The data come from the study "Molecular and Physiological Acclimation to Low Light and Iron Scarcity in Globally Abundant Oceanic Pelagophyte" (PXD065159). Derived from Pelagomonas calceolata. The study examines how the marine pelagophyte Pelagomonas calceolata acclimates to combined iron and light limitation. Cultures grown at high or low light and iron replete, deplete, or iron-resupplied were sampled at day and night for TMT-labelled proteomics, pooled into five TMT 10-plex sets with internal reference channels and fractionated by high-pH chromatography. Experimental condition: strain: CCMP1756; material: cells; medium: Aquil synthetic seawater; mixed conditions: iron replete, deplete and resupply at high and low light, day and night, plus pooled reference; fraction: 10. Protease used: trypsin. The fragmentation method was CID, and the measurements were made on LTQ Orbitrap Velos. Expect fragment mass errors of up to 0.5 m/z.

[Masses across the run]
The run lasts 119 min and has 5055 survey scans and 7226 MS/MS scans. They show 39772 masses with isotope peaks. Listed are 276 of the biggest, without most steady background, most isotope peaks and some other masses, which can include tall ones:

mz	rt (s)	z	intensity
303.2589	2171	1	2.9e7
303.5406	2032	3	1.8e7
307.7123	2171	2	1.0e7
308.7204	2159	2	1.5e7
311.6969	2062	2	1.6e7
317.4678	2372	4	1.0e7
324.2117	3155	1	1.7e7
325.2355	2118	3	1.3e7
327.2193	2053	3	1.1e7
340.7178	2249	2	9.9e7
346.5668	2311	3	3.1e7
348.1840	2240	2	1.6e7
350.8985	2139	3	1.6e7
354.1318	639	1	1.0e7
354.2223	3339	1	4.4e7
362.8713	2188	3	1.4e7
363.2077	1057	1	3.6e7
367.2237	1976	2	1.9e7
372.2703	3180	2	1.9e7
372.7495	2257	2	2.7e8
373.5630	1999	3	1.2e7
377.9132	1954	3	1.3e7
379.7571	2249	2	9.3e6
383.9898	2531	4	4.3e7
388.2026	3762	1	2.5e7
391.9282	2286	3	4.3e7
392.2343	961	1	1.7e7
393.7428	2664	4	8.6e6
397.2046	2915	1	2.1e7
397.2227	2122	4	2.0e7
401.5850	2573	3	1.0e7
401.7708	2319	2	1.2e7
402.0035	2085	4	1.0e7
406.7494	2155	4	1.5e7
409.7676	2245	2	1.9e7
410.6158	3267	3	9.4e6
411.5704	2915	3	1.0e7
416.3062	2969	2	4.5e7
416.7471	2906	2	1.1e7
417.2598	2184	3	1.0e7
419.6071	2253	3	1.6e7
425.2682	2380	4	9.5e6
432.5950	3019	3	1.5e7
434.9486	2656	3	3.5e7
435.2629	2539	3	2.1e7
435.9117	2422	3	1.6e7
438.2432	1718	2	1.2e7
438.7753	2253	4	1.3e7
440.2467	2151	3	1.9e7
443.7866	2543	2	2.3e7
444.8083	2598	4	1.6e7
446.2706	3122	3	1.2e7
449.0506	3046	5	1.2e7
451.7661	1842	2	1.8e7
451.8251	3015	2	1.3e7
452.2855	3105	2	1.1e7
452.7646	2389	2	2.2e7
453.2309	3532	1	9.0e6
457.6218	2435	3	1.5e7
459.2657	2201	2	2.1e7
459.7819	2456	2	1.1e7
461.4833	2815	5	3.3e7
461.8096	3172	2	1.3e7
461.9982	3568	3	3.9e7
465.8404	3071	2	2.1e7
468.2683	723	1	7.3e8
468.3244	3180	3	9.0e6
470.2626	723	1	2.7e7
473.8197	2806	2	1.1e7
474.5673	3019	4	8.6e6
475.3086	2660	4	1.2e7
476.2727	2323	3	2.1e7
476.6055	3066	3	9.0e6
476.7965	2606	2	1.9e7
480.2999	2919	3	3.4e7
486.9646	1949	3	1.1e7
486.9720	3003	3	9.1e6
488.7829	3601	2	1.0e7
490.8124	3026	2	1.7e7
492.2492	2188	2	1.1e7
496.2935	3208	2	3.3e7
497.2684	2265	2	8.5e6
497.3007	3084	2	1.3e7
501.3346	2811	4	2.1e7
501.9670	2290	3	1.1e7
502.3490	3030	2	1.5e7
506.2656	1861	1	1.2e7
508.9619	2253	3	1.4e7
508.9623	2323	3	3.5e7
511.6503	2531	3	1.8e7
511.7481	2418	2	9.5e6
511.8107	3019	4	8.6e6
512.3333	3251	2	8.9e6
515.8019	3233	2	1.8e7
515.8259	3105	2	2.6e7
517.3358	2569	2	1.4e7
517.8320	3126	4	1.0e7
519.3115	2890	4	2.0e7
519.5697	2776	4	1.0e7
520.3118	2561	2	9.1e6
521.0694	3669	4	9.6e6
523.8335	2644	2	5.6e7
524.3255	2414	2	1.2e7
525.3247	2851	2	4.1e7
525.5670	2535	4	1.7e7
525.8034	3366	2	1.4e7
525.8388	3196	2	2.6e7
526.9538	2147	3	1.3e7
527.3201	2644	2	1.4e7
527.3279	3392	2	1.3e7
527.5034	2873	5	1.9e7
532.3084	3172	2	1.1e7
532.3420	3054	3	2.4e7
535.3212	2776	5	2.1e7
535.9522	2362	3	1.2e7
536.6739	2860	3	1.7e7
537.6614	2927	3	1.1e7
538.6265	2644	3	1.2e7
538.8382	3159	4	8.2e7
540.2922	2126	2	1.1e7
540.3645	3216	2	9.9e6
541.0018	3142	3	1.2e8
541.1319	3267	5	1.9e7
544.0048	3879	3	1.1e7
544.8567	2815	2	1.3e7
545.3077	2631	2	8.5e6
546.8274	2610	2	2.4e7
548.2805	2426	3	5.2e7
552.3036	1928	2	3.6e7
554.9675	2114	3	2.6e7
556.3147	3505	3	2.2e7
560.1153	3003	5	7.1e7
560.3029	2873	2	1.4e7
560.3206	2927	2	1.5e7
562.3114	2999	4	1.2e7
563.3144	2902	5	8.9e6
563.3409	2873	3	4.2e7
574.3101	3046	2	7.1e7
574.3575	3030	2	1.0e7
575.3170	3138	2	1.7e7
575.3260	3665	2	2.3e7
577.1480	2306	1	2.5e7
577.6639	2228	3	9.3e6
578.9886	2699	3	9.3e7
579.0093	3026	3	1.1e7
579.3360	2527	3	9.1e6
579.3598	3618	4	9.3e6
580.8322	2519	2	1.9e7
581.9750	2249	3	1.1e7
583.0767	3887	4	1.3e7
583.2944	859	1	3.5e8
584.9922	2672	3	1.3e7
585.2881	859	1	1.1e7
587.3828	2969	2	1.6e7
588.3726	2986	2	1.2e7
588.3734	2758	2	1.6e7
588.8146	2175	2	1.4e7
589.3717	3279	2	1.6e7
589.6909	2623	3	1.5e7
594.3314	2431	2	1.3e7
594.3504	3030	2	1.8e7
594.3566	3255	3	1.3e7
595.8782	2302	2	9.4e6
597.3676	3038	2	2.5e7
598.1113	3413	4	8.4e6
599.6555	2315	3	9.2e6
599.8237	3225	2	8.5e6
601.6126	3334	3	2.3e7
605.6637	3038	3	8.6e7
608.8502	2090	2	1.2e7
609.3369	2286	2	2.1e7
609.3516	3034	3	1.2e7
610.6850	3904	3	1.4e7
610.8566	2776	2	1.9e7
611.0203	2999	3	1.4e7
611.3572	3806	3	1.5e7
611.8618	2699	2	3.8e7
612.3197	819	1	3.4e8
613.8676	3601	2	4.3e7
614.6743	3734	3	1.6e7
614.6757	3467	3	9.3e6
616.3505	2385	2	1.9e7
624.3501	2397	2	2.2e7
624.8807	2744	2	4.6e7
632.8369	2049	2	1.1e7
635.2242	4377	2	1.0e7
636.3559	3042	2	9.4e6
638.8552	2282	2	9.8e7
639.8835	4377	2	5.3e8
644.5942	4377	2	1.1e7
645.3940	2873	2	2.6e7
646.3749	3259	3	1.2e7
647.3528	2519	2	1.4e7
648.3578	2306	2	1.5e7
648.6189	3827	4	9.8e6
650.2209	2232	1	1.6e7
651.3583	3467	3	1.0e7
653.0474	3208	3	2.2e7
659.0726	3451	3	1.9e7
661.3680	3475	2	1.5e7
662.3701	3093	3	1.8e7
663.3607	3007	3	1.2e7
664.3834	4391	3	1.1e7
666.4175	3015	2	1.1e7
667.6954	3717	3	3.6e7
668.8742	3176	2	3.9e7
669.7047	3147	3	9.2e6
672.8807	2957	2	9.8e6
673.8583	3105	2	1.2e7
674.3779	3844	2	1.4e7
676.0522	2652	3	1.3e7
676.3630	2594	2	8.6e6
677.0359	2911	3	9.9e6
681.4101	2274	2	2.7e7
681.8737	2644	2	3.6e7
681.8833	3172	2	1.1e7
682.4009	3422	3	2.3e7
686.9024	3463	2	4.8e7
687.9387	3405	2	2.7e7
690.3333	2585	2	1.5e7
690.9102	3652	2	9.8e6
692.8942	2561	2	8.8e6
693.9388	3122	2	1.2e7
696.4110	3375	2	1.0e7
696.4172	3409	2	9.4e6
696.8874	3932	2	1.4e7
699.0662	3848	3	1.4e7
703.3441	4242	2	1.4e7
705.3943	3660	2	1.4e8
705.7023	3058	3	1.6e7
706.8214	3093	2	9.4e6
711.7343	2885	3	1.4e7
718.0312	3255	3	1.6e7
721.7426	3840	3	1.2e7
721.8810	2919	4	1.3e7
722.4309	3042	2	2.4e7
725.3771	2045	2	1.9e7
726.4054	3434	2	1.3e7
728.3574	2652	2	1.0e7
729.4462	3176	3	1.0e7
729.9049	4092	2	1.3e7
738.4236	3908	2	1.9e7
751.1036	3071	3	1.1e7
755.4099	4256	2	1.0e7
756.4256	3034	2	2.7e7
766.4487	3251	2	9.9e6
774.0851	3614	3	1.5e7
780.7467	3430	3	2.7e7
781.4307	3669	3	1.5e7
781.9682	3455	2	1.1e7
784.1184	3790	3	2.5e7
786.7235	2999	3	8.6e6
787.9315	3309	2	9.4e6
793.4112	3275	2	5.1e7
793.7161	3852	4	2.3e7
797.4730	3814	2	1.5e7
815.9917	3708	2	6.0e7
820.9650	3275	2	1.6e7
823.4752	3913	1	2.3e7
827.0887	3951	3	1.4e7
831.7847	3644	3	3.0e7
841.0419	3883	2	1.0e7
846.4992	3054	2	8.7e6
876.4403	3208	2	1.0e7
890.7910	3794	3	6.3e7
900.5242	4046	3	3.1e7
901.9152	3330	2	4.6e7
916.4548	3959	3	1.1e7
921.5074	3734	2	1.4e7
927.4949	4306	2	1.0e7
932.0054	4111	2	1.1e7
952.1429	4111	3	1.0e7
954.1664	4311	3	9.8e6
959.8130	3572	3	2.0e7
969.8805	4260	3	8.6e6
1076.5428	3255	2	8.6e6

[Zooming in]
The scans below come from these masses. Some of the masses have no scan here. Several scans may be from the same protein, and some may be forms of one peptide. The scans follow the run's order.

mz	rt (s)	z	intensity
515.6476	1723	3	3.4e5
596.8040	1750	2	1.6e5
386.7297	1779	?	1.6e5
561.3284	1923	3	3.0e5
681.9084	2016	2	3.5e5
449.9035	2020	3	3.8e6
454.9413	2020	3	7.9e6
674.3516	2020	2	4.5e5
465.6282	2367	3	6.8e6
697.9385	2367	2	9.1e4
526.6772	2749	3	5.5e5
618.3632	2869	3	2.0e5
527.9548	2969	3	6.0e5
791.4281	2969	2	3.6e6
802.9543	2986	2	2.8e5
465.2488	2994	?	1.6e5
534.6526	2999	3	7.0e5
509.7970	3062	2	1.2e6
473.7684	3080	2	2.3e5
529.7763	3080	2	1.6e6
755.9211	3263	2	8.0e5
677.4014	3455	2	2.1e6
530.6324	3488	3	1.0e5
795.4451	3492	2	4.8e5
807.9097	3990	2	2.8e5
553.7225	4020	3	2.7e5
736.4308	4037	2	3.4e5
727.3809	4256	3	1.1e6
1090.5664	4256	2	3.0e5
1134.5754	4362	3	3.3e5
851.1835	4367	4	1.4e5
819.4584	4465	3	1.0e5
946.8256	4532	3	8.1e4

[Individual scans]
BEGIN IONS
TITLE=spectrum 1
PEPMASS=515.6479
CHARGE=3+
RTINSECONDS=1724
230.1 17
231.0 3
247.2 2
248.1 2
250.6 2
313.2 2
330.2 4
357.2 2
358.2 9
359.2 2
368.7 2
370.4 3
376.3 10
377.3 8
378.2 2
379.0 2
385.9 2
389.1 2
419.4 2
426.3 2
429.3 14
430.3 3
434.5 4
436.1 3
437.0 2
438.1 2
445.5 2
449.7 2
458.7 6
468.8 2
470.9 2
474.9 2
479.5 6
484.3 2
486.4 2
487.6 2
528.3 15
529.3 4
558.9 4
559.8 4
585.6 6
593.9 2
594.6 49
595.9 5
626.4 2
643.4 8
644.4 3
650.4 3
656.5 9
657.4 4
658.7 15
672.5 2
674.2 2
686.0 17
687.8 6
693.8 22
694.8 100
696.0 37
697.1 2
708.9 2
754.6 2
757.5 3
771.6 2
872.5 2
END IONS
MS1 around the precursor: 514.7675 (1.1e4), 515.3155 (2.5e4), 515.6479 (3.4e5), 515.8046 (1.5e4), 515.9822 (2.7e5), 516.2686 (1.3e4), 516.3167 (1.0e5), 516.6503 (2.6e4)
Assignments: 376.3: y1, 445.5: y5^2, 558.9: y7^2, 594.6: y8^2, 358.2: b1, 429.3: b2, 528.3: b3, 656.5: b4, 757.5: b5, 643.4: y3-17, 330.2: a1, 359.2: b1+i, 430.3: b2+i, 529.3: b3+i, 644.4: y3-17+i, 657.4: b4+i
Potential peptides: {"(tmt)-QAVQTQQRK(tmt)": "70%", "anything else": "30%"}
From: GYF domain-containing protein (PECAL_4P20130, A0A8J2SWM6), if the peptide is right

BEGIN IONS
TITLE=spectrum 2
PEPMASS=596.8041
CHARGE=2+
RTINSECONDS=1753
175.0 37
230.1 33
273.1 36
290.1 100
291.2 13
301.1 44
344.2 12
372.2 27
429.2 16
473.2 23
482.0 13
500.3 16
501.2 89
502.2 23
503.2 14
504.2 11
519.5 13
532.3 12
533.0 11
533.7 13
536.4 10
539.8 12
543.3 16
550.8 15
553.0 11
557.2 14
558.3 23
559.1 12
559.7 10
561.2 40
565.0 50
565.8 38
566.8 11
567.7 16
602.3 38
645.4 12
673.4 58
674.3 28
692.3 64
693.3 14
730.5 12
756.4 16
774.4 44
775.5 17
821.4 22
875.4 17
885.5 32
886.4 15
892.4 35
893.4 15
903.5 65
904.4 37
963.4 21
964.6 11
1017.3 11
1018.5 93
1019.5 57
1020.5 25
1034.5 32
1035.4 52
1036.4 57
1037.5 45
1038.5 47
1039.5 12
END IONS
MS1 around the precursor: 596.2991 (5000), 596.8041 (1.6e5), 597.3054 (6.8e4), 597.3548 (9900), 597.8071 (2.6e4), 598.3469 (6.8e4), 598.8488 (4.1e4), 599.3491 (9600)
Assignments: 175.0: y1, 290.1: y2, 692.3: y6, 821.4: y7, 892.4: y8, 301.1: b1, 372.2: b2, 501.2: b3, 602.3: b4, 673.4: b5, 774.4: b6, 903.5: b7, 1018.5: b8, 756.4: b6-18, 273.1: a1, 344.2: a2, 473.2: a3, 875.4: y8-17 or a7, 502.2: b3+i, 674.3: b5+i, 693.3: y6+i, 775.5: b6+i, 893.4: y8+i, 904.4: b7+i, 1019.5: b8+i
Potential peptides: {"(tmt)-AAETATEDR": "99%"}
From: Phospholipid-transporting ATPase (PECAL_5P15960, A0A8J2SPA8)

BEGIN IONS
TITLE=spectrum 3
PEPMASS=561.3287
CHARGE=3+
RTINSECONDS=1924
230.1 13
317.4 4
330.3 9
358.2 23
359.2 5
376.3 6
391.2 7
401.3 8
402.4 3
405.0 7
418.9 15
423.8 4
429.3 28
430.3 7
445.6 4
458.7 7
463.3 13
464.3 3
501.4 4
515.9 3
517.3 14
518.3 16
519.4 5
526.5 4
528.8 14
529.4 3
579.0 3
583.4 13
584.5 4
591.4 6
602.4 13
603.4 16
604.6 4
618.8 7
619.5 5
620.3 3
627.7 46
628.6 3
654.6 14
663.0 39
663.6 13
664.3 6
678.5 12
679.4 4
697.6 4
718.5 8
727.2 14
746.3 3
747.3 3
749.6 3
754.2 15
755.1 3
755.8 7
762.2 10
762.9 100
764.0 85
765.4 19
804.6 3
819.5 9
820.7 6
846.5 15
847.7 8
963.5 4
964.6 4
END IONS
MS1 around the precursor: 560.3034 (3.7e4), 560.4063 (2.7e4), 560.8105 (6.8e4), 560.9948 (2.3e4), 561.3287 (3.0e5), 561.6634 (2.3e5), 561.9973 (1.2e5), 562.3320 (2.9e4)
Assignments: 376.3: y1, 463.3: y2, 591.4: y3, 678.5: y4, 749.6: y5, 846.5: y6, 423.8: y6^2, 579.0: y9^2, 627.7: y10^2, 663.0: y11^2, 358.2: b1, 429.3: b2, 583.4: b4, 819.5: b6-17, 330.3: a1, 401.3: a2, 418.9: b6^2 or y10^3, 359.2: b1+i, 430.3: b2+i, 464.3: y2+i, 584.5: b4+i, 679.4: y4+i, 820.7: b6-17+i, 847.7: y6+i
Potential peptides: {"(tmt)-QAPGPRPASQSK(tmt)": "99%"}
From: Nuclear pore complex protein NUP96 C-terminal domain-containing protein (PECAL_3P17550, A0A8J2X2L1)

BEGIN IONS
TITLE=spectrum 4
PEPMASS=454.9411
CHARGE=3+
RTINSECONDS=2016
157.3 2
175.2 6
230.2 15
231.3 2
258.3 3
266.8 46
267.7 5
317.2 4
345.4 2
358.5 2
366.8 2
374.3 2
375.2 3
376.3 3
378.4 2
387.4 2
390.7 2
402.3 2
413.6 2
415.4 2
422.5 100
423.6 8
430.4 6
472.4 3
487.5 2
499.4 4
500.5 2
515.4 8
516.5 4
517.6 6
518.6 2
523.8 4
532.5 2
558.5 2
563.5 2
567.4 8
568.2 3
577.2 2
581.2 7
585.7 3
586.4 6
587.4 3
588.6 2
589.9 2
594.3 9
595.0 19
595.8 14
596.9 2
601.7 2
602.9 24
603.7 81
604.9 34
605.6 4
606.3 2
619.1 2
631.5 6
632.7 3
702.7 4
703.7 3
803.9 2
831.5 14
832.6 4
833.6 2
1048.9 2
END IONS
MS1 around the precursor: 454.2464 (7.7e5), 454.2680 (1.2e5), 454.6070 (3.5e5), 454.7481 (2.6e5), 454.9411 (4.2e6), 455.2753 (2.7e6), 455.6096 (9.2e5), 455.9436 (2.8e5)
Assignments: 175.2: y1, 532.5: y2, 266.8: y2^2, 366.8: y4^2, 317.2: b1, 430.4: b2, 517.6: b3, 631.5: b4, 831.5: b6, 595.0: b7^2, 499.4: b3-18, 500.5: b3-18+i, 518.6: b3+i, 832.6: b6+i
Potential peptides: {"(tmt)-SISNAEK(tmt)R": "99%"}
From: 40S ribosomal protein S15a (PECAL_1P27530, A0A8J2SET8)

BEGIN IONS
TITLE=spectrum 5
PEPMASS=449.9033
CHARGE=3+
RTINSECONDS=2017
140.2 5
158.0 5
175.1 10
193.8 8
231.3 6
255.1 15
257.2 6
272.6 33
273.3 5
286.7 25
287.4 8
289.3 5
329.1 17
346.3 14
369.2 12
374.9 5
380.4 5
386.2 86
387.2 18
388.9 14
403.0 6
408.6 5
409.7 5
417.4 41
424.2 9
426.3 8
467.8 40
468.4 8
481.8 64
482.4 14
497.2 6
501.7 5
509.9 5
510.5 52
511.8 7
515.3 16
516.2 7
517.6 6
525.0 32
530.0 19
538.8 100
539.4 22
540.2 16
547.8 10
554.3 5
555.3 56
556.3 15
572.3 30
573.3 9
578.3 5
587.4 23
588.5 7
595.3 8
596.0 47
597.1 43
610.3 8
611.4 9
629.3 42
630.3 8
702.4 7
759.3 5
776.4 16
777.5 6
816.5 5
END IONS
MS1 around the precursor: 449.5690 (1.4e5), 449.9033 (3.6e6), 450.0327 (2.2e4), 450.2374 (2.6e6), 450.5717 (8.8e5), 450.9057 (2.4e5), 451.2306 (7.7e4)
Assignments: 175.1: y1, 329.1: y3, 386.2: y4, 515.3: y5, 629.3: y7, 417.4: b6^2, 510.5: b8^2, 538.8: b9^2, 587.4: b10^2, 255.1: y2-17, 369.2: y4-17, 497.2: y5-18, 426.3: b2-17, 555.3: b3-17, 702.4: b4-17, 530.0: b9-18^2, 286.7: y6^2 or b3^2, 388.9: y8^2 or b5^2, 481.8: y10^2 or b7^2, 572.3: y6 or b3, 776.4: b5 or y8, 387.2: y4+i, 516.2: y5+i, 556.3: b3-17+i, 630.3: y7+i
Potential peptides: {"(tmt)-RGEFGGEGGPR": "99%"}
From: CSD domain-containing protein (PECAL_1P20060, A0A8J2WU41)

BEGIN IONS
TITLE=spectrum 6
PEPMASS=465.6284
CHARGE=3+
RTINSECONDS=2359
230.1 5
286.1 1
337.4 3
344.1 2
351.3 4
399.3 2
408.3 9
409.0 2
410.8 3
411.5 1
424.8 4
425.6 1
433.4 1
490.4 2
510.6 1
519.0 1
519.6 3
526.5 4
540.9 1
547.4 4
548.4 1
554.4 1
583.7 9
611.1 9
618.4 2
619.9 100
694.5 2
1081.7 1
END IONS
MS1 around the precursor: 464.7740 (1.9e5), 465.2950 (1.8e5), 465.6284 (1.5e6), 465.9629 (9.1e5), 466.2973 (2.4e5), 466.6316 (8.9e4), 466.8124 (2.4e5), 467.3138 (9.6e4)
Assignments: 547.4: y4, 694.5: y5, 526.5: y6^2, 424.8: b3^2, 548.4: y4+i
Potential peptides: {"(tmt)-NK(tmt)FGGGK(tmt)": "90%"}
From: 40S ribosomal protein S24 (PECAL_1P15430, A0A8J2WEF7)

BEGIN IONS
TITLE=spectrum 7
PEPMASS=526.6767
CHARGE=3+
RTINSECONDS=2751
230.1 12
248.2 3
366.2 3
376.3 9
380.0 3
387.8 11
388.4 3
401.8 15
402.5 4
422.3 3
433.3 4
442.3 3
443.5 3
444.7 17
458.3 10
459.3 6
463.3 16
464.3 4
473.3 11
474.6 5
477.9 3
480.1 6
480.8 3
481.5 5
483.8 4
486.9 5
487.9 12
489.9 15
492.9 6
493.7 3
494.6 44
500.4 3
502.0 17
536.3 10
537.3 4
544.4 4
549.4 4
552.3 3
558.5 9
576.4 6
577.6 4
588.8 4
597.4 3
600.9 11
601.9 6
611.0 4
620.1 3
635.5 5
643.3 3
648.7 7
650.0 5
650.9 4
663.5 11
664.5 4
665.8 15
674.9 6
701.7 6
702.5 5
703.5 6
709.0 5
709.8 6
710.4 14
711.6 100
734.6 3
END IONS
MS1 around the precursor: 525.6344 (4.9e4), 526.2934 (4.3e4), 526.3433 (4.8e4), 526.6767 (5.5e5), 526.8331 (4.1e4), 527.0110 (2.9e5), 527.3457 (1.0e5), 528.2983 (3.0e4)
Assignments: 376.3: y1, 463.3: y2, 576.4: y3, 663.5: y4, 401.8: b4^2, 458.3: b5^2, 502.0: b6^2, 558.5: b7^2 or y3-18, 464.3: y2+i, 664.5: y4+i
Potential peptides: {"(tmt)-K(tmt)GGTLSLSK(tmt)": "99%"}
From: Protein kinase domain-containing protein (PECAL_1P21740, A0A8J2WRF0)

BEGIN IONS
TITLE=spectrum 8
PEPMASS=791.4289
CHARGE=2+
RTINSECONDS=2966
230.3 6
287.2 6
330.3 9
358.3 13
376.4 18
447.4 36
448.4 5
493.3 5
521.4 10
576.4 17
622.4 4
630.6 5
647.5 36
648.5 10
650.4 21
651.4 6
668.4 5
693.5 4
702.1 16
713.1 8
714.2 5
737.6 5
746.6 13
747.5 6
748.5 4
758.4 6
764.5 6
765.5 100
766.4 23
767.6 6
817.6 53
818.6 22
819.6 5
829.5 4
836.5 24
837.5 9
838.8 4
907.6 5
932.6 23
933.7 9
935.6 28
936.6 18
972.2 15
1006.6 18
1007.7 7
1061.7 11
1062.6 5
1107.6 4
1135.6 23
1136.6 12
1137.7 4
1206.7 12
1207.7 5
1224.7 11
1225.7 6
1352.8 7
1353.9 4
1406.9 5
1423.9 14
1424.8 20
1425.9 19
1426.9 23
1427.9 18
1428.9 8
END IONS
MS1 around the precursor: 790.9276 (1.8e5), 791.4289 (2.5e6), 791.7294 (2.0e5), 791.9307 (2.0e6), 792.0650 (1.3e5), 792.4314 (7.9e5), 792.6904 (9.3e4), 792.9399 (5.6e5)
Assignments: 376.4: y1, 447.4: y2, 576.4: y3, 647.5: y4, 746.6: y5, 817.6: y6, 932.6: y7, 1061.7: y8, 1224.7: y9, 287.2: b1, 358.3: b2, 521.4: b3, 650.4: b4, 765.5: b5, 836.5: b6, 935.6: b7, 1006.6: b8, 1135.6: b9, 1206.7: b10, 330.3: a2, 493.3: a3, 622.4: a4, 907.6: a7, 1107.6: a9, 448.4: y2+i, 648.5: y4+i, 651.4: b4+i, 766.4: b5+i, 818.6: y6+i, 837.5: b6+i, 933.7: y7+i, 936.6: b7+i, 1007.7: b8+i, 1062.6: y8+i, 1136.6: b9+i, 1225.7: y9+i
Potential peptides: {"(tmt)-GAYEDAVAEAK(tmt)": "99%"}
From: CP12 domain-containing protein (PCAL00307_LOCUS1601, A0A7S4E2Y6)

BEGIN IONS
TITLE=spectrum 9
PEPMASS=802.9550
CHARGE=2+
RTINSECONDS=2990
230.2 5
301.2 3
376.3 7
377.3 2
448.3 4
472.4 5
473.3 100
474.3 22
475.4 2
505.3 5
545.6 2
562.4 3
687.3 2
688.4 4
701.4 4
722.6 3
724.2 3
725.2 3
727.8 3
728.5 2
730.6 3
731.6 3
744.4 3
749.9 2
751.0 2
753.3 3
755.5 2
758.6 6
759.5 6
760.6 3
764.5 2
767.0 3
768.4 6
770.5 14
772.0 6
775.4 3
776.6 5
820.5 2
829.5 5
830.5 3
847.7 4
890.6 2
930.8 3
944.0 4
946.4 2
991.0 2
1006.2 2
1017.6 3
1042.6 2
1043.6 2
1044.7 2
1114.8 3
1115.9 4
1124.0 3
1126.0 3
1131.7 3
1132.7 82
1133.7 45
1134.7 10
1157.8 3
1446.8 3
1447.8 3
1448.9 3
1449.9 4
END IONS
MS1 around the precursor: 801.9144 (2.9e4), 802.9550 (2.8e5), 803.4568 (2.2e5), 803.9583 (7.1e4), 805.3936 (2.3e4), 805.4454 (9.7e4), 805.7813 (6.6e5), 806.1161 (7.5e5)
Assignments: 376.3: y1, 473.3: y2, 776.6: y5, 847.7: y6, 1043.6: y8, 1157.8: y10, 301.2: b1, 448.3: b2, 505.3: b3, 562.4: b4, 1017.6: b9, 1132.7: b10, 759.5: y5-17, 1114.8: b10-18, 377.3: y1+i, 474.3: y2+i, 760.6: y5-17+i, 1133.7: b10+i
Potential peptides: {"(tmt)-AFGGPVATSDPK(tmt)": "99%"}
From: GYF domain-containing protein (PECAL_4P20130, A0A8J2SWM6)

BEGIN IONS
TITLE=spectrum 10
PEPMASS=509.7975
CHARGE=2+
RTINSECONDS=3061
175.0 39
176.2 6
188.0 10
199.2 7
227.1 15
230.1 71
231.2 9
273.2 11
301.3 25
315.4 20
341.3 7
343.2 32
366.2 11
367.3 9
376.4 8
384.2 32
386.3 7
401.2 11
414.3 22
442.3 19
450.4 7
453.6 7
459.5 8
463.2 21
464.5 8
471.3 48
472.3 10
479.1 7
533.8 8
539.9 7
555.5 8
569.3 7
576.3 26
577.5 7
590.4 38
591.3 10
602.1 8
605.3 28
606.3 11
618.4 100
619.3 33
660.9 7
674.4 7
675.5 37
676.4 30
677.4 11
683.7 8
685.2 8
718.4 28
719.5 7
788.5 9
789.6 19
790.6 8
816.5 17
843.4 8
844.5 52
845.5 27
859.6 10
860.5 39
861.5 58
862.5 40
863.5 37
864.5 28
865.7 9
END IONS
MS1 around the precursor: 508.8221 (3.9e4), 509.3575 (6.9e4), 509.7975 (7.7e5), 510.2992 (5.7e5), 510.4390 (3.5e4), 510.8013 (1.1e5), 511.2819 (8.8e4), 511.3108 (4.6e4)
Assignments: 175.0: y1, 401.2: y3, 605.3: y5, 718.4: y6, 301.3: b1, 414.3: b2, 471.3: b3, 618.4: b4, 844.5: b6, 384.2: y3-17, 273.2: a1, 386.3: a2, 816.5: a6, 472.3: b3+i, 606.3: y5+i, 619.3: b4+i, 719.5: y6+i, 845.5: b6+i
Potential peptides: {"(tmt)-ALGFPER": "95%"}
From: Myosin motor domain-containing protein (PECAL_3P27310, A0A8J2SKQ9)

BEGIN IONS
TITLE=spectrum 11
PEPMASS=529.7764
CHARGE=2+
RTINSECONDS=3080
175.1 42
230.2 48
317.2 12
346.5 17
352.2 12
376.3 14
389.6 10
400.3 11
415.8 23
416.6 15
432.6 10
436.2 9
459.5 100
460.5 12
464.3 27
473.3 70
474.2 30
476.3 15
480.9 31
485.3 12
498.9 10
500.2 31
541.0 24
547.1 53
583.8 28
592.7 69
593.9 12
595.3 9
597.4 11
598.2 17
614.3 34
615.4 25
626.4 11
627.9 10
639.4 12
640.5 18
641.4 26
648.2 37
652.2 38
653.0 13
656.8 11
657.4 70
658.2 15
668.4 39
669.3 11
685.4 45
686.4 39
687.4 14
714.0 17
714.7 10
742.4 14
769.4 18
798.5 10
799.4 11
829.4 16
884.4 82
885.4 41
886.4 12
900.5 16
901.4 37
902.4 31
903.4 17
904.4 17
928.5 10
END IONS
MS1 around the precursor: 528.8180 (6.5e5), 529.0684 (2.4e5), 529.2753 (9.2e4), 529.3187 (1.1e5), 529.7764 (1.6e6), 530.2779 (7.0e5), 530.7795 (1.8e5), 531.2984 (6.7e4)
Assignments: 175.1: y1, 595.3: y5, 742.4: y6, 317.2: b1, 464.3: b2, 668.4: b4, 769.4: b5, 884.4: b6, 436.2: a2, 669.3: b4+i, 885.4: b6+i
Potential peptides: {"(tmt)-SFGFTDR": "60%", "anything else": "40%"}
From: dolichyl-diphosphooligosaccharide--protein glycotransferase (PECAL_6P10330, A0A8J2X4T0), if the peptide is right

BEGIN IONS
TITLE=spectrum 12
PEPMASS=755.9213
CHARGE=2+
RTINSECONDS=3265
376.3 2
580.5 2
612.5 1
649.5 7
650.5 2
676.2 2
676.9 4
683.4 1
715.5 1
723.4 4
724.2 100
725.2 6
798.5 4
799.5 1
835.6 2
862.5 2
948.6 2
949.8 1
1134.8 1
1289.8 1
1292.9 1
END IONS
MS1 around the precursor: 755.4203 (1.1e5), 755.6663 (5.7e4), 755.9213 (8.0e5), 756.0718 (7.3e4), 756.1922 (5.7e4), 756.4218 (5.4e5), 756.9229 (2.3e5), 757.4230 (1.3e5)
Assignments: 376.3: y1, 649.5: y3, 835.6: y5, 948.6: y6, 862.5: b6, 650.5: y3+i, 949.8: y6+i
Potential peptides: {"(tmt)-M(ox)SVLADC(cam)LK(tmt)": "90%"}
From: 40S ribosomal protein S15a (PECAL_1P27530, A0A8J2SET8)

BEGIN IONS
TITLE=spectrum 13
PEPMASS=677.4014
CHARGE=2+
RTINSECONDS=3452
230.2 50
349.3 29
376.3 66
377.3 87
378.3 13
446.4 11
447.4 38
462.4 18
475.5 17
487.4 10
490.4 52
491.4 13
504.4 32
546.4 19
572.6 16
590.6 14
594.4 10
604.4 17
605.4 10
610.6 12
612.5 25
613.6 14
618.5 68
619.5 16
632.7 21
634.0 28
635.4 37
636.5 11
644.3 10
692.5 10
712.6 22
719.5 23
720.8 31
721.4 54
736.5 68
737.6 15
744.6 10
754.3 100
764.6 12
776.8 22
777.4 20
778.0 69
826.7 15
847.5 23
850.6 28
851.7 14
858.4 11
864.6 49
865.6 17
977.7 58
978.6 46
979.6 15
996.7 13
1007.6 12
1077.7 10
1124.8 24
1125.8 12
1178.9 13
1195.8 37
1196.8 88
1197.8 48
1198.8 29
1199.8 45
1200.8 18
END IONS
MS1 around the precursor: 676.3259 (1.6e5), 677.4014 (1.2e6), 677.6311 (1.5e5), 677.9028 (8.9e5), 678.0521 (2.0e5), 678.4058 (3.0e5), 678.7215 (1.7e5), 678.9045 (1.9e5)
Assignments: 376.3: y1, 504.4: y2, 635.4: y3, 736.5: y4, 864.6: y5, 977.7: y6, 377.3: b1, 490.4: b2, 618.5: b3, 719.5: b4, 850.6: b5, 487.4: y2-17, 847.5: y5-17, 349.3: a1, 462.4: a2, 590.6: a3, 378.3: b1+i, 491.4: b2+i, 619.5: b3+i, 636.5: y3+i, 737.6: y4+i, 851.7: b5+i, 865.6: y5+i
Potential peptides: {"(tmt)-FLQTMQK(tmt)": "99%"}
From: 40S ribosomal protein S15a (PECAL_1P27530, A0A8J2SET8)

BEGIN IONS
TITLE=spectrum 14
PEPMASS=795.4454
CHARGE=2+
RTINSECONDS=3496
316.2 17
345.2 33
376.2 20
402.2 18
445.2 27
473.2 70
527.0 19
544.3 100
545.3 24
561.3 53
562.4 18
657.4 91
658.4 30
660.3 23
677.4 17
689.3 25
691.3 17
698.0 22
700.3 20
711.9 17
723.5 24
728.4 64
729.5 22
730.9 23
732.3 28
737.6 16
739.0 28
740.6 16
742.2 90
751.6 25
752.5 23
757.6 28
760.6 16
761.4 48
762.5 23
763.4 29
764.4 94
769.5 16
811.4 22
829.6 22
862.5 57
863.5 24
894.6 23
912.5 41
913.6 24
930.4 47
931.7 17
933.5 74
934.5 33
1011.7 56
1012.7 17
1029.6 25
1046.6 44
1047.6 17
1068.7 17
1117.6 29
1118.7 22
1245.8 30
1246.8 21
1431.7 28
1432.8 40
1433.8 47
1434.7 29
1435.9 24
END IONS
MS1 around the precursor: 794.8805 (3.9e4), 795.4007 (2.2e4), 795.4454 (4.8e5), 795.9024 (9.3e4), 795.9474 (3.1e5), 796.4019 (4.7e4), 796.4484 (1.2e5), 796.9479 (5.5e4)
Assignments: 561.3: y5, 660.3: y6, 761.4: y7, 862.5: y8, 933.5: y9, 1046.6: y10, 1117.6: y11, 345.2: b1, 402.2: b2, 473.2: b3, 544.3: b4, 657.4: b5, 728.4: b6, 829.6: b7, 930.4: b8, 1029.6: b9, 811.4: b7-18, 912.5: b8-18, 445.2: a3, 700.3: a6, 545.3: b4+i, 562.4: y5+i, 658.4: b5+i, 729.5: b6+i, 762.5: y7+i, 863.5: y8+i, 913.6: b8-18+i, 934.5: y9+i, 1047.6: y10+i, 1118.7: y11+i
Potential peptides: {"(tmt)-DGAALATTVPFAAR": "99%"}
From: dihydroorotase (PCAL00307_LOCUS2479, A0A7S4E339)

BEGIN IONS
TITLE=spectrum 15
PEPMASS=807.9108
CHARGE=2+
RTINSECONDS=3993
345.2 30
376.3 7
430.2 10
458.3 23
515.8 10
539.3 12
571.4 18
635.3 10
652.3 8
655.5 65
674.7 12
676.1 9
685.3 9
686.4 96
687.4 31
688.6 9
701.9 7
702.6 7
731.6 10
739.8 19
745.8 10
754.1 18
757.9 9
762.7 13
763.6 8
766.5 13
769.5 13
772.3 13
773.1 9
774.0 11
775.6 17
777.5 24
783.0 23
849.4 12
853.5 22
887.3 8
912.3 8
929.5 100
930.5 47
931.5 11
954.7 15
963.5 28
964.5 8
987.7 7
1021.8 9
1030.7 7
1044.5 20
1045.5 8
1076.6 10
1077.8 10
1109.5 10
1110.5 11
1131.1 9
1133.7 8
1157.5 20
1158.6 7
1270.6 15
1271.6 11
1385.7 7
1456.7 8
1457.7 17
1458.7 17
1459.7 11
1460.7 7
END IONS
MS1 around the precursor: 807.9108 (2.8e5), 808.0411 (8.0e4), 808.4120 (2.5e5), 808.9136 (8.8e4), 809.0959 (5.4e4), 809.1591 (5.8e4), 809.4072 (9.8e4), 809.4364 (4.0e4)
Assignments: 539.3: y4, 652.3: y5, 766.5: y6, 929.5: y7, 1044.5: y8, 1157.5: y9, 1270.6: y10, 345.2: b1, 458.3: b2, 571.4: b3, 686.4: b4, 849.4: b5, 963.5: b6, 1076.6: b7, 1133.7: b8, 635.3: y5-17, 912.3: y7-17, 430.2: a2, 687.4: b4+i, 930.5: y7+i, 964.5: b6+i, 1045.5: y8+i, 1158.6: y9+i, 1271.6: y10+i
Potential peptides: {"(tmt)-DLIDYNLGC(cam)FR": "99%"}
From: Ras-related GTP-binding protein (PECAL_6P02190, A0A8J2SWE5)

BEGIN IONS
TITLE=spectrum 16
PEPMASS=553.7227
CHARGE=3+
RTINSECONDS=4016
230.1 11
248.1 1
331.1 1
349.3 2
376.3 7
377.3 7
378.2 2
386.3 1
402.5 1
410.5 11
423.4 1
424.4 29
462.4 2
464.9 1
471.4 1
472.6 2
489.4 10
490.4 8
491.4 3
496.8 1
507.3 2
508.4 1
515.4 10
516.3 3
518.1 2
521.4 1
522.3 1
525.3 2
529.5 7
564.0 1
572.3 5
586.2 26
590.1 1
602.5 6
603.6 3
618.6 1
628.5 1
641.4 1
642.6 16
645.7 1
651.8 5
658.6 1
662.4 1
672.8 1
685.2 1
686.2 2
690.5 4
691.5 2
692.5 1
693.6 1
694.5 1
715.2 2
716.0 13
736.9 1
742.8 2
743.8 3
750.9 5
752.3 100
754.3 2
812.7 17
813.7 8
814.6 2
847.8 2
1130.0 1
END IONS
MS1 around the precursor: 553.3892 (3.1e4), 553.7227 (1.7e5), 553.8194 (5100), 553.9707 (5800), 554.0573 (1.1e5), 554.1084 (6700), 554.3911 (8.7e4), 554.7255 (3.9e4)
Assignments: 376.3: y1, 489.4: y2, 602.5: y3, 812.7: y5, 424.4: b3^2, 529.5: b5^2, 586.2: b6^2, 642.6: b7^2, 462.4: a2, 603.6: y3+i, 813.7: y5+i
Potential peptides: {"(tmt)-FLK(tmt)PLLLK(tmt)": "95%"}
From: Phospholipid-transporting ATPase (PECAL_5P15960, A0A8J2SPA8)

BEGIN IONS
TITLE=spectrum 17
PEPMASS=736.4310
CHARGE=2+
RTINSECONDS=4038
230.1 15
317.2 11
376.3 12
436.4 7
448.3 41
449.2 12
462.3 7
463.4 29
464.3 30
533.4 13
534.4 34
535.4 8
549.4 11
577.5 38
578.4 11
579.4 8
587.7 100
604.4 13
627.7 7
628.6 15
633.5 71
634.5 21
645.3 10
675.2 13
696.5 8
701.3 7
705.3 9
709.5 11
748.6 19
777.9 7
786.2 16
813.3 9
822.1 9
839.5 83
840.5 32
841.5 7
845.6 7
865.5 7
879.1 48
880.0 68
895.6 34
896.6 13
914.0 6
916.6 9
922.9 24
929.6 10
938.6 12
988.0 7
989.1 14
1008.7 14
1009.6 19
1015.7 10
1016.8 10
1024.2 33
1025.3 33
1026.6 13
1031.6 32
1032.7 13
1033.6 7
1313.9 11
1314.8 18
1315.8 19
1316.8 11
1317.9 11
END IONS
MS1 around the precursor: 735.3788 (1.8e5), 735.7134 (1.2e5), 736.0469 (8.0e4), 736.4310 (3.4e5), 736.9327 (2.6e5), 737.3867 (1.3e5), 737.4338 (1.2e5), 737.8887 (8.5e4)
Assignments: 376.3: y1, 463.4: y2, 534.4: y3, 633.5: y4, 748.6: y5, 895.6: y6, 448.3: y6^2, 1008.7: y7, 464.3: b2, 577.5: b3, 839.5: b5, 938.6: b6, 1009.6: b7, 436.4: a2, 549.4: a3, 696.5: a4, 317.2: b1 or y4^2, 535.4: y3+i, 634.5: y4+i, 840.5: b5+i, 896.6: y6+i
Potential peptides: {"(tmt)-SFLFDVASK(tmt)": "99%"}
From: Ras-related GTP-binding protein (PECAL_6P02190, A0A8J2SWE5)

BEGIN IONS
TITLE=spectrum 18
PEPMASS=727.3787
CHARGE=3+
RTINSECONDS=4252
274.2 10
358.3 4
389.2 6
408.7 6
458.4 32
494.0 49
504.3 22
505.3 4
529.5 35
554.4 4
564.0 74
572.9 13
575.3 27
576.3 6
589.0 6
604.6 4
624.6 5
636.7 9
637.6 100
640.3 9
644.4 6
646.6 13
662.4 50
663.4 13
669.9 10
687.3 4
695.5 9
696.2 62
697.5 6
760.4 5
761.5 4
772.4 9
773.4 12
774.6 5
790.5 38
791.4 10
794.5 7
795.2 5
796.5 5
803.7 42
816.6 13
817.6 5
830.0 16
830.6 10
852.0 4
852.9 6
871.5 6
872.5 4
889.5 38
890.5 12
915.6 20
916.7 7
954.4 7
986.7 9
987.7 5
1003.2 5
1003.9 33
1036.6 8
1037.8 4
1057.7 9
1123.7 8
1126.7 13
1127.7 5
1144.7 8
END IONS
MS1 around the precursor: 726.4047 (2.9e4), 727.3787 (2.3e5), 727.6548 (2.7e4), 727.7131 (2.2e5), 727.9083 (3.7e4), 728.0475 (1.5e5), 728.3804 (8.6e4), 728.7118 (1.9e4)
Assignments: 274.2: y2, 389.2: y3, 504.3: y4, 575.3: y5, 662.4: y6, 790.5: y7, 889.5: y8, 1036.6: y9, 1123.7: y10, 358.3: b1, 554.4: b3, 816.6: b5, 915.6: b6, 458.4: b6^2, 986.7: b7, 494.0: b7^2, 1057.7: b8, 529.5: b8^2, 1144.7: b9, 572.9: b9^2, 646.6: b10^2, 696.2: b11^2, 803.7: b13^2, 1003.9: b17^2, 644.4: y6-18, 772.4: y7-18, 773.4: y7-17, 871.5: y8-18, 1126.7: b9-18, 564.0: b9-18^2, 637.6: b10-18^2, 794.5: b13-18^2, 830.0: b14-18^2, 505.3: y4+i, 576.3: y5+i, 663.4: y6+i, 774.6: y7-17+i, 791.4: y7+i, 817.6: b5+i, 890.5: y8+i, 916.7: b6+i, 987.7: b7+i, 1037.8: y9+i
Potential peptides: {"(tmt)-QPVDFVAASFVQSADDVR": "99%"}
From: Pyruvate kinase (PCAL00307_LOCUS4925, A0A7S4E4E5)

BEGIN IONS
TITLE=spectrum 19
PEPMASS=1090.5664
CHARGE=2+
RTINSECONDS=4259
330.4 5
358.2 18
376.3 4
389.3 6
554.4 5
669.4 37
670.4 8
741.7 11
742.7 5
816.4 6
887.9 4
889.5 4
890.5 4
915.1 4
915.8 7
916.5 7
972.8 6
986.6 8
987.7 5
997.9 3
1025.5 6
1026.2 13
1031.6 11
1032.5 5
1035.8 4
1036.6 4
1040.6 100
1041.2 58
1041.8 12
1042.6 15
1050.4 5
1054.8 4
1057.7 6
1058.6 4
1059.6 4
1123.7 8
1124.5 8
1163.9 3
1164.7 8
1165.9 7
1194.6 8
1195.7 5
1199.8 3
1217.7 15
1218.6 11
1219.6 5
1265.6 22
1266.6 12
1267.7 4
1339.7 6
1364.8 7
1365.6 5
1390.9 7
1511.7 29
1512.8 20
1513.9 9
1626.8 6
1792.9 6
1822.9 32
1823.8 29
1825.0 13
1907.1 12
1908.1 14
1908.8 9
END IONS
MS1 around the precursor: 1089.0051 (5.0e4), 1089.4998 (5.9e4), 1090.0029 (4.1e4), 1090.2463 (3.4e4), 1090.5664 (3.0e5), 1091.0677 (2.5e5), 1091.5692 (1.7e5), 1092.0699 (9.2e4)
Same neutral mass as scan 18, in a different charge state and at about the same time. Shared peaks include that scan's b1, b3, b5, b7, b8, y3 and y8.
Assignments: 389.3: y3, 889.5: y8, 1194.6: y11, 1265.6: y12, 1364.8: y13, 1511.7: y14, 1626.8: y15, 1822.9: y17, 358.2: b1, 554.4: b3, 669.4: b4, 816.4: b5, 986.6: b7, 1057.7: b8, 1390.9: b11, 1907.1: b16, 1040.6: b8-17, 330.4: a1, 670.4: b4+i, 987.7: b7+i, 1058.6: b8+i, 1195.7: y11+i, 1266.6: y12+i, 1365.6: y13+i, 1512.8: y14+i, 1823.8: y17+i, 1908.1: b16+i
Potential peptides: {"(tmt)-QPVDFVAASFVQSADDVR": "99%"}
From: Pyruvate kinase (PCAL00307_LOCUS4925, A0A7S4E4E5)

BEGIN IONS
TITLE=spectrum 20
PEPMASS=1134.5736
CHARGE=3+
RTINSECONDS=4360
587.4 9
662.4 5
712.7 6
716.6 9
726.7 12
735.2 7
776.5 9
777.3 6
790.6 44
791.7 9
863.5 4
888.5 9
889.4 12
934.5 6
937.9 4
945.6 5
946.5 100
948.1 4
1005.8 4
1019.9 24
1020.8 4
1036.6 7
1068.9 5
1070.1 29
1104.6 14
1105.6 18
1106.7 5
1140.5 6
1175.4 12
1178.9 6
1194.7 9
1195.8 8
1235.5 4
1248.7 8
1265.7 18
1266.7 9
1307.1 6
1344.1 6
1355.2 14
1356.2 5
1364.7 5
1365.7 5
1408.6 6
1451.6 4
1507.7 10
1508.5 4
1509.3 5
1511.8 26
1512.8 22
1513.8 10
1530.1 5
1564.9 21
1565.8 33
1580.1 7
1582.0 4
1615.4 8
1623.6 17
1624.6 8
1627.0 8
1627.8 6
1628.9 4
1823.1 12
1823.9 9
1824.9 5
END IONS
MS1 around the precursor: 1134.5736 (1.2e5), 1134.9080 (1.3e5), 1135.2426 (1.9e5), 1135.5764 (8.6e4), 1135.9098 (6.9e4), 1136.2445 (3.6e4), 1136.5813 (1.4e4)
Against scan 19, this peptide measures about 1221.58 Da heavier. Shared peaks include scan 19's y8, y11, y12, y13, y14, y15 and y17. Shifted by that mass: that scan's b1 to 1580.1 (b9 here).
Assignments: 662.4: y6, 889.4: y8, 1036.6: y9, 1194.7: y11, 1265.7: y12, 1364.7: y13, 1511.8: y14, 1627.0: y15, 1823.1: y17, 1408.6: y23^2, 587.4: b3, 716.6: b4, 934.5: b6, 726.7: b8^2, 1580.1: b9, 888.5: b11^2, 1104.6: b15^2, 1140.5: b16^2, 1307.1: b19^2, 1507.7: b23^2, 1564.9: b24^2, 1105.6: y10-18, 790.6: y7 or b9^2, 1019.9: b13^2 or y25^3, 1195.8: y11+i, 1266.7: y12+i, 1365.7: y13+i, 1512.8: y14+i, 1627.8: y15+i, 1823.9: y17+i
Potential peptides: {"(tmt)-DLEEFAC(cam)K(tmt)QPVDFVAASFVQSADDVR": "99%"}
From: Pyruvate kinase (PCAL00307_LOCUS4925, A0A7S4E4E5)

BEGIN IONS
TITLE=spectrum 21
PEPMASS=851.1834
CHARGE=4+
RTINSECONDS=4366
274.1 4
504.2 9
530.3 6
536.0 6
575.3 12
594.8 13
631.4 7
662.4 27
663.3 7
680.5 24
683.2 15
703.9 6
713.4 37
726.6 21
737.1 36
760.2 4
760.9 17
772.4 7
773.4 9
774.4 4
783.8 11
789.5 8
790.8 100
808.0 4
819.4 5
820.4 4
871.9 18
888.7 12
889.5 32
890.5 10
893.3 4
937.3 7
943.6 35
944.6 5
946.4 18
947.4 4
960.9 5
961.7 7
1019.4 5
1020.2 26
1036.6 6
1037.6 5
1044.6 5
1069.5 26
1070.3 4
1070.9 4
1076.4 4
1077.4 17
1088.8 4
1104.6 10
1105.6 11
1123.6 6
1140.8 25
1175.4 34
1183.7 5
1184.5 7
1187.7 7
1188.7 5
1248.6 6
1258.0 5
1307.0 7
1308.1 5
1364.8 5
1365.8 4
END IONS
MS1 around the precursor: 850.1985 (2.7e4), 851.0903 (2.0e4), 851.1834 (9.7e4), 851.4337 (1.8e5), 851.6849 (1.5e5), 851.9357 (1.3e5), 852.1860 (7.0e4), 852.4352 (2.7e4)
The same neutral mass as scan 20, in a different charge state and at about the same time. Shared peaks include scan 20's b8^2, b11^2, b15^2, b19^2, y6, y8, y9 and y13.
Assignments: 274.1: y2, 504.2: y4, 575.3: y5, 662.4: y6, 889.5: y8, 1036.6: y9, 1123.6: y10, 1364.8: y13, 683.2: y13^2, 726.6: b8^2, 888.7: b11^2, 946.4: b12^2, 1069.5: b14^2, 1104.6: b15^2, 1183.7: b17^2, 1307.0: b19^2, 772.4: y7-18, 773.4: y7-17, 1105.6: y10-18, 790.8: b9^2 or y7, 663.3: y6+i, 774.4: y7-17+i, 890.5: y8+i, 1037.6: y9+i, 1365.8: y13+i
Potential peptides: {"(tmt)-DLEEFAC(cam)K(tmt)QPVDFVAASFVQSADDVR": "99%"}
From: Pyruvate kinase (PCAL00307_LOCUS4925, A0A7S4E4E5)

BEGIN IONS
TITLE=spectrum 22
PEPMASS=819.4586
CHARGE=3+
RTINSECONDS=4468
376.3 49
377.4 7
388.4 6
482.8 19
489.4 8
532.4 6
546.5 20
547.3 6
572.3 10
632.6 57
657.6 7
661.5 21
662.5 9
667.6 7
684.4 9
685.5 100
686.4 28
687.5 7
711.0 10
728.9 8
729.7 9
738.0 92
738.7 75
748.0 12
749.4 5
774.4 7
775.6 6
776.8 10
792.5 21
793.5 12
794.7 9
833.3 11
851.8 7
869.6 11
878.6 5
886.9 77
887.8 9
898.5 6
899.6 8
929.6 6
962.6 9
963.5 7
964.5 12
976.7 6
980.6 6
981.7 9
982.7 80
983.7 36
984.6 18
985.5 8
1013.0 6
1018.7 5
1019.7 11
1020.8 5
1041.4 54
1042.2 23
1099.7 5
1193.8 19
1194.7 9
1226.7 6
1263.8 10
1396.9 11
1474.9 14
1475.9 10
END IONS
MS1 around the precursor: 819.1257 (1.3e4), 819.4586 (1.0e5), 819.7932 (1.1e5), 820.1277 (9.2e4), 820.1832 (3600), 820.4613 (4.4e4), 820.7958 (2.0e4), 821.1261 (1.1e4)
Assignments: 376.3: y1, 489.4: y2, 546.5: y3, 661.5: y4, 792.5: y5, 962.6: y7, 1019.7: y8, 1263.8: y10, 632.6: y10^2, 1474.9: y12, 738.0: y12^2, 794.7: y13^2, 886.9: y15^2, 388.4: b2, 572.3: b4, 685.5: b5, 869.6: b7, 982.7: b8, 1193.8: b10, 748.0: b13^2, 776.8: b14^2, 833.3: b15^2, 898.5: b16^2, 1041.4: b19^2, 774.4: y5-18, 667.6: b5-18, 964.5: b8-18, 377.4: y1+i, 547.3: y3+i, 662.5: y4+i, 686.4: b5+i, 793.5: y5+i, 963.5: y7+i, 983.7: b8+i, 1020.8: y8+i, 1194.7: b10+i, 1475.9: y12+i
Potential peptides: {"(tmt)-SAPSLPSLPNPFGGLMDGIK(tmt)": "99%"}
From: Uncharacterized protein (PECAL_1P20720, A0A8J2SDL0)

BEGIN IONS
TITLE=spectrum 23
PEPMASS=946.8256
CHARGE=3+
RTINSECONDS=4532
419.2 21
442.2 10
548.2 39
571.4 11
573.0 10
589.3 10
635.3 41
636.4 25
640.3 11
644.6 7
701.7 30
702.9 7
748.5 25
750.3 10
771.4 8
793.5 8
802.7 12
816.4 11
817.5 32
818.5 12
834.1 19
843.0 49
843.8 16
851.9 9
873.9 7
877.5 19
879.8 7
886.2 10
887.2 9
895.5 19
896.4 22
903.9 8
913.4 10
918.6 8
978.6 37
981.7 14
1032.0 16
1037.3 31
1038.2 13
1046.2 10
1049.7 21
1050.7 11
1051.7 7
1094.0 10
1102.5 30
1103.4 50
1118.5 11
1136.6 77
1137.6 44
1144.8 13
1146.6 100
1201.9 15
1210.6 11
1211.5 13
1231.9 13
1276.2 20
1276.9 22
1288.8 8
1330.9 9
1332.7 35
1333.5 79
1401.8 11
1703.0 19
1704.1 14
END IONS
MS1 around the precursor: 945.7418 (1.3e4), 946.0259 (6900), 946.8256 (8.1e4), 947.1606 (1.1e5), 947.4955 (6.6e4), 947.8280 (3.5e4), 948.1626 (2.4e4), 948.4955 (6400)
Assignments: 419.2: y3, 548.2: y4, 635.3: y5, 748.5: y6, 877.5: y7, 978.6: y8, 1049.7: y9, 1136.6: y10, 589.3: b3, 817.5: b5, 1144.8: b8, 573.0: b8^2, 1288.8: b10, 1401.8: b11, 802.7: b13^2, 1703.0: b14, 851.9: b14^2, 895.5: b15^2, 981.7: b17^2, 1046.2: b18^2, 1102.5: b19^2, 1146.6: b20^2, 1210.6: b21^2, 1276.2: b22^2, 1332.7: b23^2, 1118.5: y10-18, 571.4: b3-18, 793.5: b13-18^2, 843.0: b14-18^2, 1037.3: b18-18^2, 918.6: a6, 818.5: b5+i, 1050.7: y9+i, 1137.6: y10+i, 1704.1: b14+i
Potential peptides: {"(tmt)-VLFLDEPTSGLDSVSATELSEMLR": "99%"}
From: ABC transporter domain-containing protein (PCAL00307_LOCUS3302, A0A7S3ZMD2)

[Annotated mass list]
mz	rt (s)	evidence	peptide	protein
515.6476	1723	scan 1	(tmt)-QAVQTQQRK(tmt) (uncertain)	GYF domain-containing protein (A0A8J2SWM6), if the peptide is right
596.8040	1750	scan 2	(tmt)-AAETATEDR	Phospholipid-transporting ATPase (A0A8J2SPA8)
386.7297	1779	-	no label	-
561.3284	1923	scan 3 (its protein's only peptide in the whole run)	(tmt)-QAPGPRPASQSK(tmt)	Nuclear pore complex protein NUP96 C-terminal domain-containing protein (A0A8J2X2L1) (rests on one peptide)
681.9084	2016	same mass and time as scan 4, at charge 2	(tmt)-SISNAEK(tmt)R	40S ribosomal protein S15a (A0A8J2SET8)
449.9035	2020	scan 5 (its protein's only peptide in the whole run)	(tmt)-RGEFGGEGGPR	CSD domain-containing protein (A0A8J2WU41) (rests on one peptide)
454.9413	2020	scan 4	(tmt)-SISNAEK(tmt)R	40S ribosomal protein S15a (A0A8J2SET8)
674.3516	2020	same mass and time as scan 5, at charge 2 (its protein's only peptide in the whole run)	(tmt)-RGEFGGEGGPR	CSD domain-containing protein (A0A8J2WU41) (rests on one peptide)
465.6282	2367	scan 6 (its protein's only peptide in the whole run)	(tmt)-NK(tmt)FGGGK(tmt)	40S ribosomal protein S24 (A0A8J2WEF7) (rests on one peptide)
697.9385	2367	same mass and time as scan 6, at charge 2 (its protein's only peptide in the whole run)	(tmt)-NK(tmt)FGGGK(tmt)	40S ribosomal protein S24 (A0A8J2WEF7) (rests on one peptide)
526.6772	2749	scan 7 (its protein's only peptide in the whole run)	(tmt)-K(tmt)GGTLSLSK(tmt)	Protein kinase domain-containing protein (A0A8J2WRF0) (rests on one peptide)
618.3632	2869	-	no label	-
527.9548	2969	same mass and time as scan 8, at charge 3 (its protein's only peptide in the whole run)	(tmt)-GAYEDAVAEAK(tmt)	CP12 domain-containing protein (A0A7S4E2Y6) (rests on one peptide)
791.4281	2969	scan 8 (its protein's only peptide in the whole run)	(tmt)-GAYEDAVAEAK(tmt)	CP12 domain-containing protein (A0A7S4E2Y6) (rests on one peptide)
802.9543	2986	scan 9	(tmt)-AFGGPVATSDPK(tmt)	GYF domain-containing protein (A0A8J2SWM6)
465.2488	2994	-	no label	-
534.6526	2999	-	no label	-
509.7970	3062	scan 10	(tmt)-ALGFPER	Myosin motor domain-containing protein (A0A8J2SKQ9)
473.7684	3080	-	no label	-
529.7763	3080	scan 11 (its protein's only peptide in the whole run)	(tmt)-SFGFTDR (uncertain)	dolichyl-diphosphooligosaccharide--protein glycotransferase (A0A8J2X4T0), if the peptide is right (rests on one peptide)
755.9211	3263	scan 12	(tmt)-M(ox)SVLADC(cam)LK(tmt)	40S ribosomal protein S15a (A0A8J2SET8)
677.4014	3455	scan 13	(tmt)-FLQTMQK(tmt)	40S ribosomal protein S15a (A0A8J2SET8)
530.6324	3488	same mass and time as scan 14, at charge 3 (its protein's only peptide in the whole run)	(tmt)-DGAALATTVPFAAR	dihydroorotase (A0A7S4E339) (rests on one peptide)
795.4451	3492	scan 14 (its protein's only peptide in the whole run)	(tmt)-DGAALATTVPFAAR	dihydroorotase (A0A7S4E339) (rests on one peptide)
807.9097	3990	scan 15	(tmt)-DLIDYNLGC(cam)FR	Ras-related GTP-binding protein (A0A8J2SWE5)
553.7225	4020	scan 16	(tmt)-FLK(tmt)PLLLK(tmt)	Phospholipid-transporting ATPase (A0A8J2SPA8)
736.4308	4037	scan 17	(tmt)-SFLFDVASK(tmt)	Ras-related GTP-binding protein (A0A8J2SWE5)
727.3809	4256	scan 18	(tmt)-QPVDFVAASFVQSADDVR	Pyruvate kinase (A0A7S4E4E5)
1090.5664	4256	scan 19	(tmt)-QPVDFVAASFVQSADDVR	Pyruvate kinase (A0A7S4E4E5)
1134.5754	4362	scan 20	(tmt)-DLEEFAC(cam)K(tmt)QPVDFVAASFVQSADDVR	Pyruvate kinase (A0A7S4E4E5)
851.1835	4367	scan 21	(tmt)-DLEEFAC(cam)K(tmt)QPVDFVAASFVQSADDVR	Pyruvate kinase (A0A7S4E4E5)
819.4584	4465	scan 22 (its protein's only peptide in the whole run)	(tmt)-SAPSLPSLPNPFGGLMDGIK(tmt)	Uncharacterized protein (A0A8J2SDL0) (rests on one peptide)
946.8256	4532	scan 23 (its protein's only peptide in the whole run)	(tmt)-VLFLDEPTSGLDSVSATELSEMLR	ABC transporter domain-containing protein (A0A7S3ZMD2) (rests on one peptide)

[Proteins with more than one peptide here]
- Scans 2 and 16: 2 peptides of Phospholipid-transporting ATPase (PECAL_5P15960, A0A8J2SPA8). These scans cover residues 606-614 and 840-847 of its 1197 residues.
- Scans 4, 12 and 13: 3 peptides of 40S ribosomal protein S15a (PECAL_1P27530, A0A8J2SET8). These scans cover residues 4-20 and 37-43 of its 130 residues.
- Scans 15 and 17: 2 peptides of Ras-related GTP-binding protein (PECAL_6P02190, A0A8J2SWE5). These scans cover residues 248-256 and 352-362 of its 378 residues.
- Scans 18, 19, 20 and 21: 2 peptides of Pyruvate kinase (PCAL00307_LOCUS4925, A0A7S4E4E5). These scans cover residues 196-221 of its 512 residues.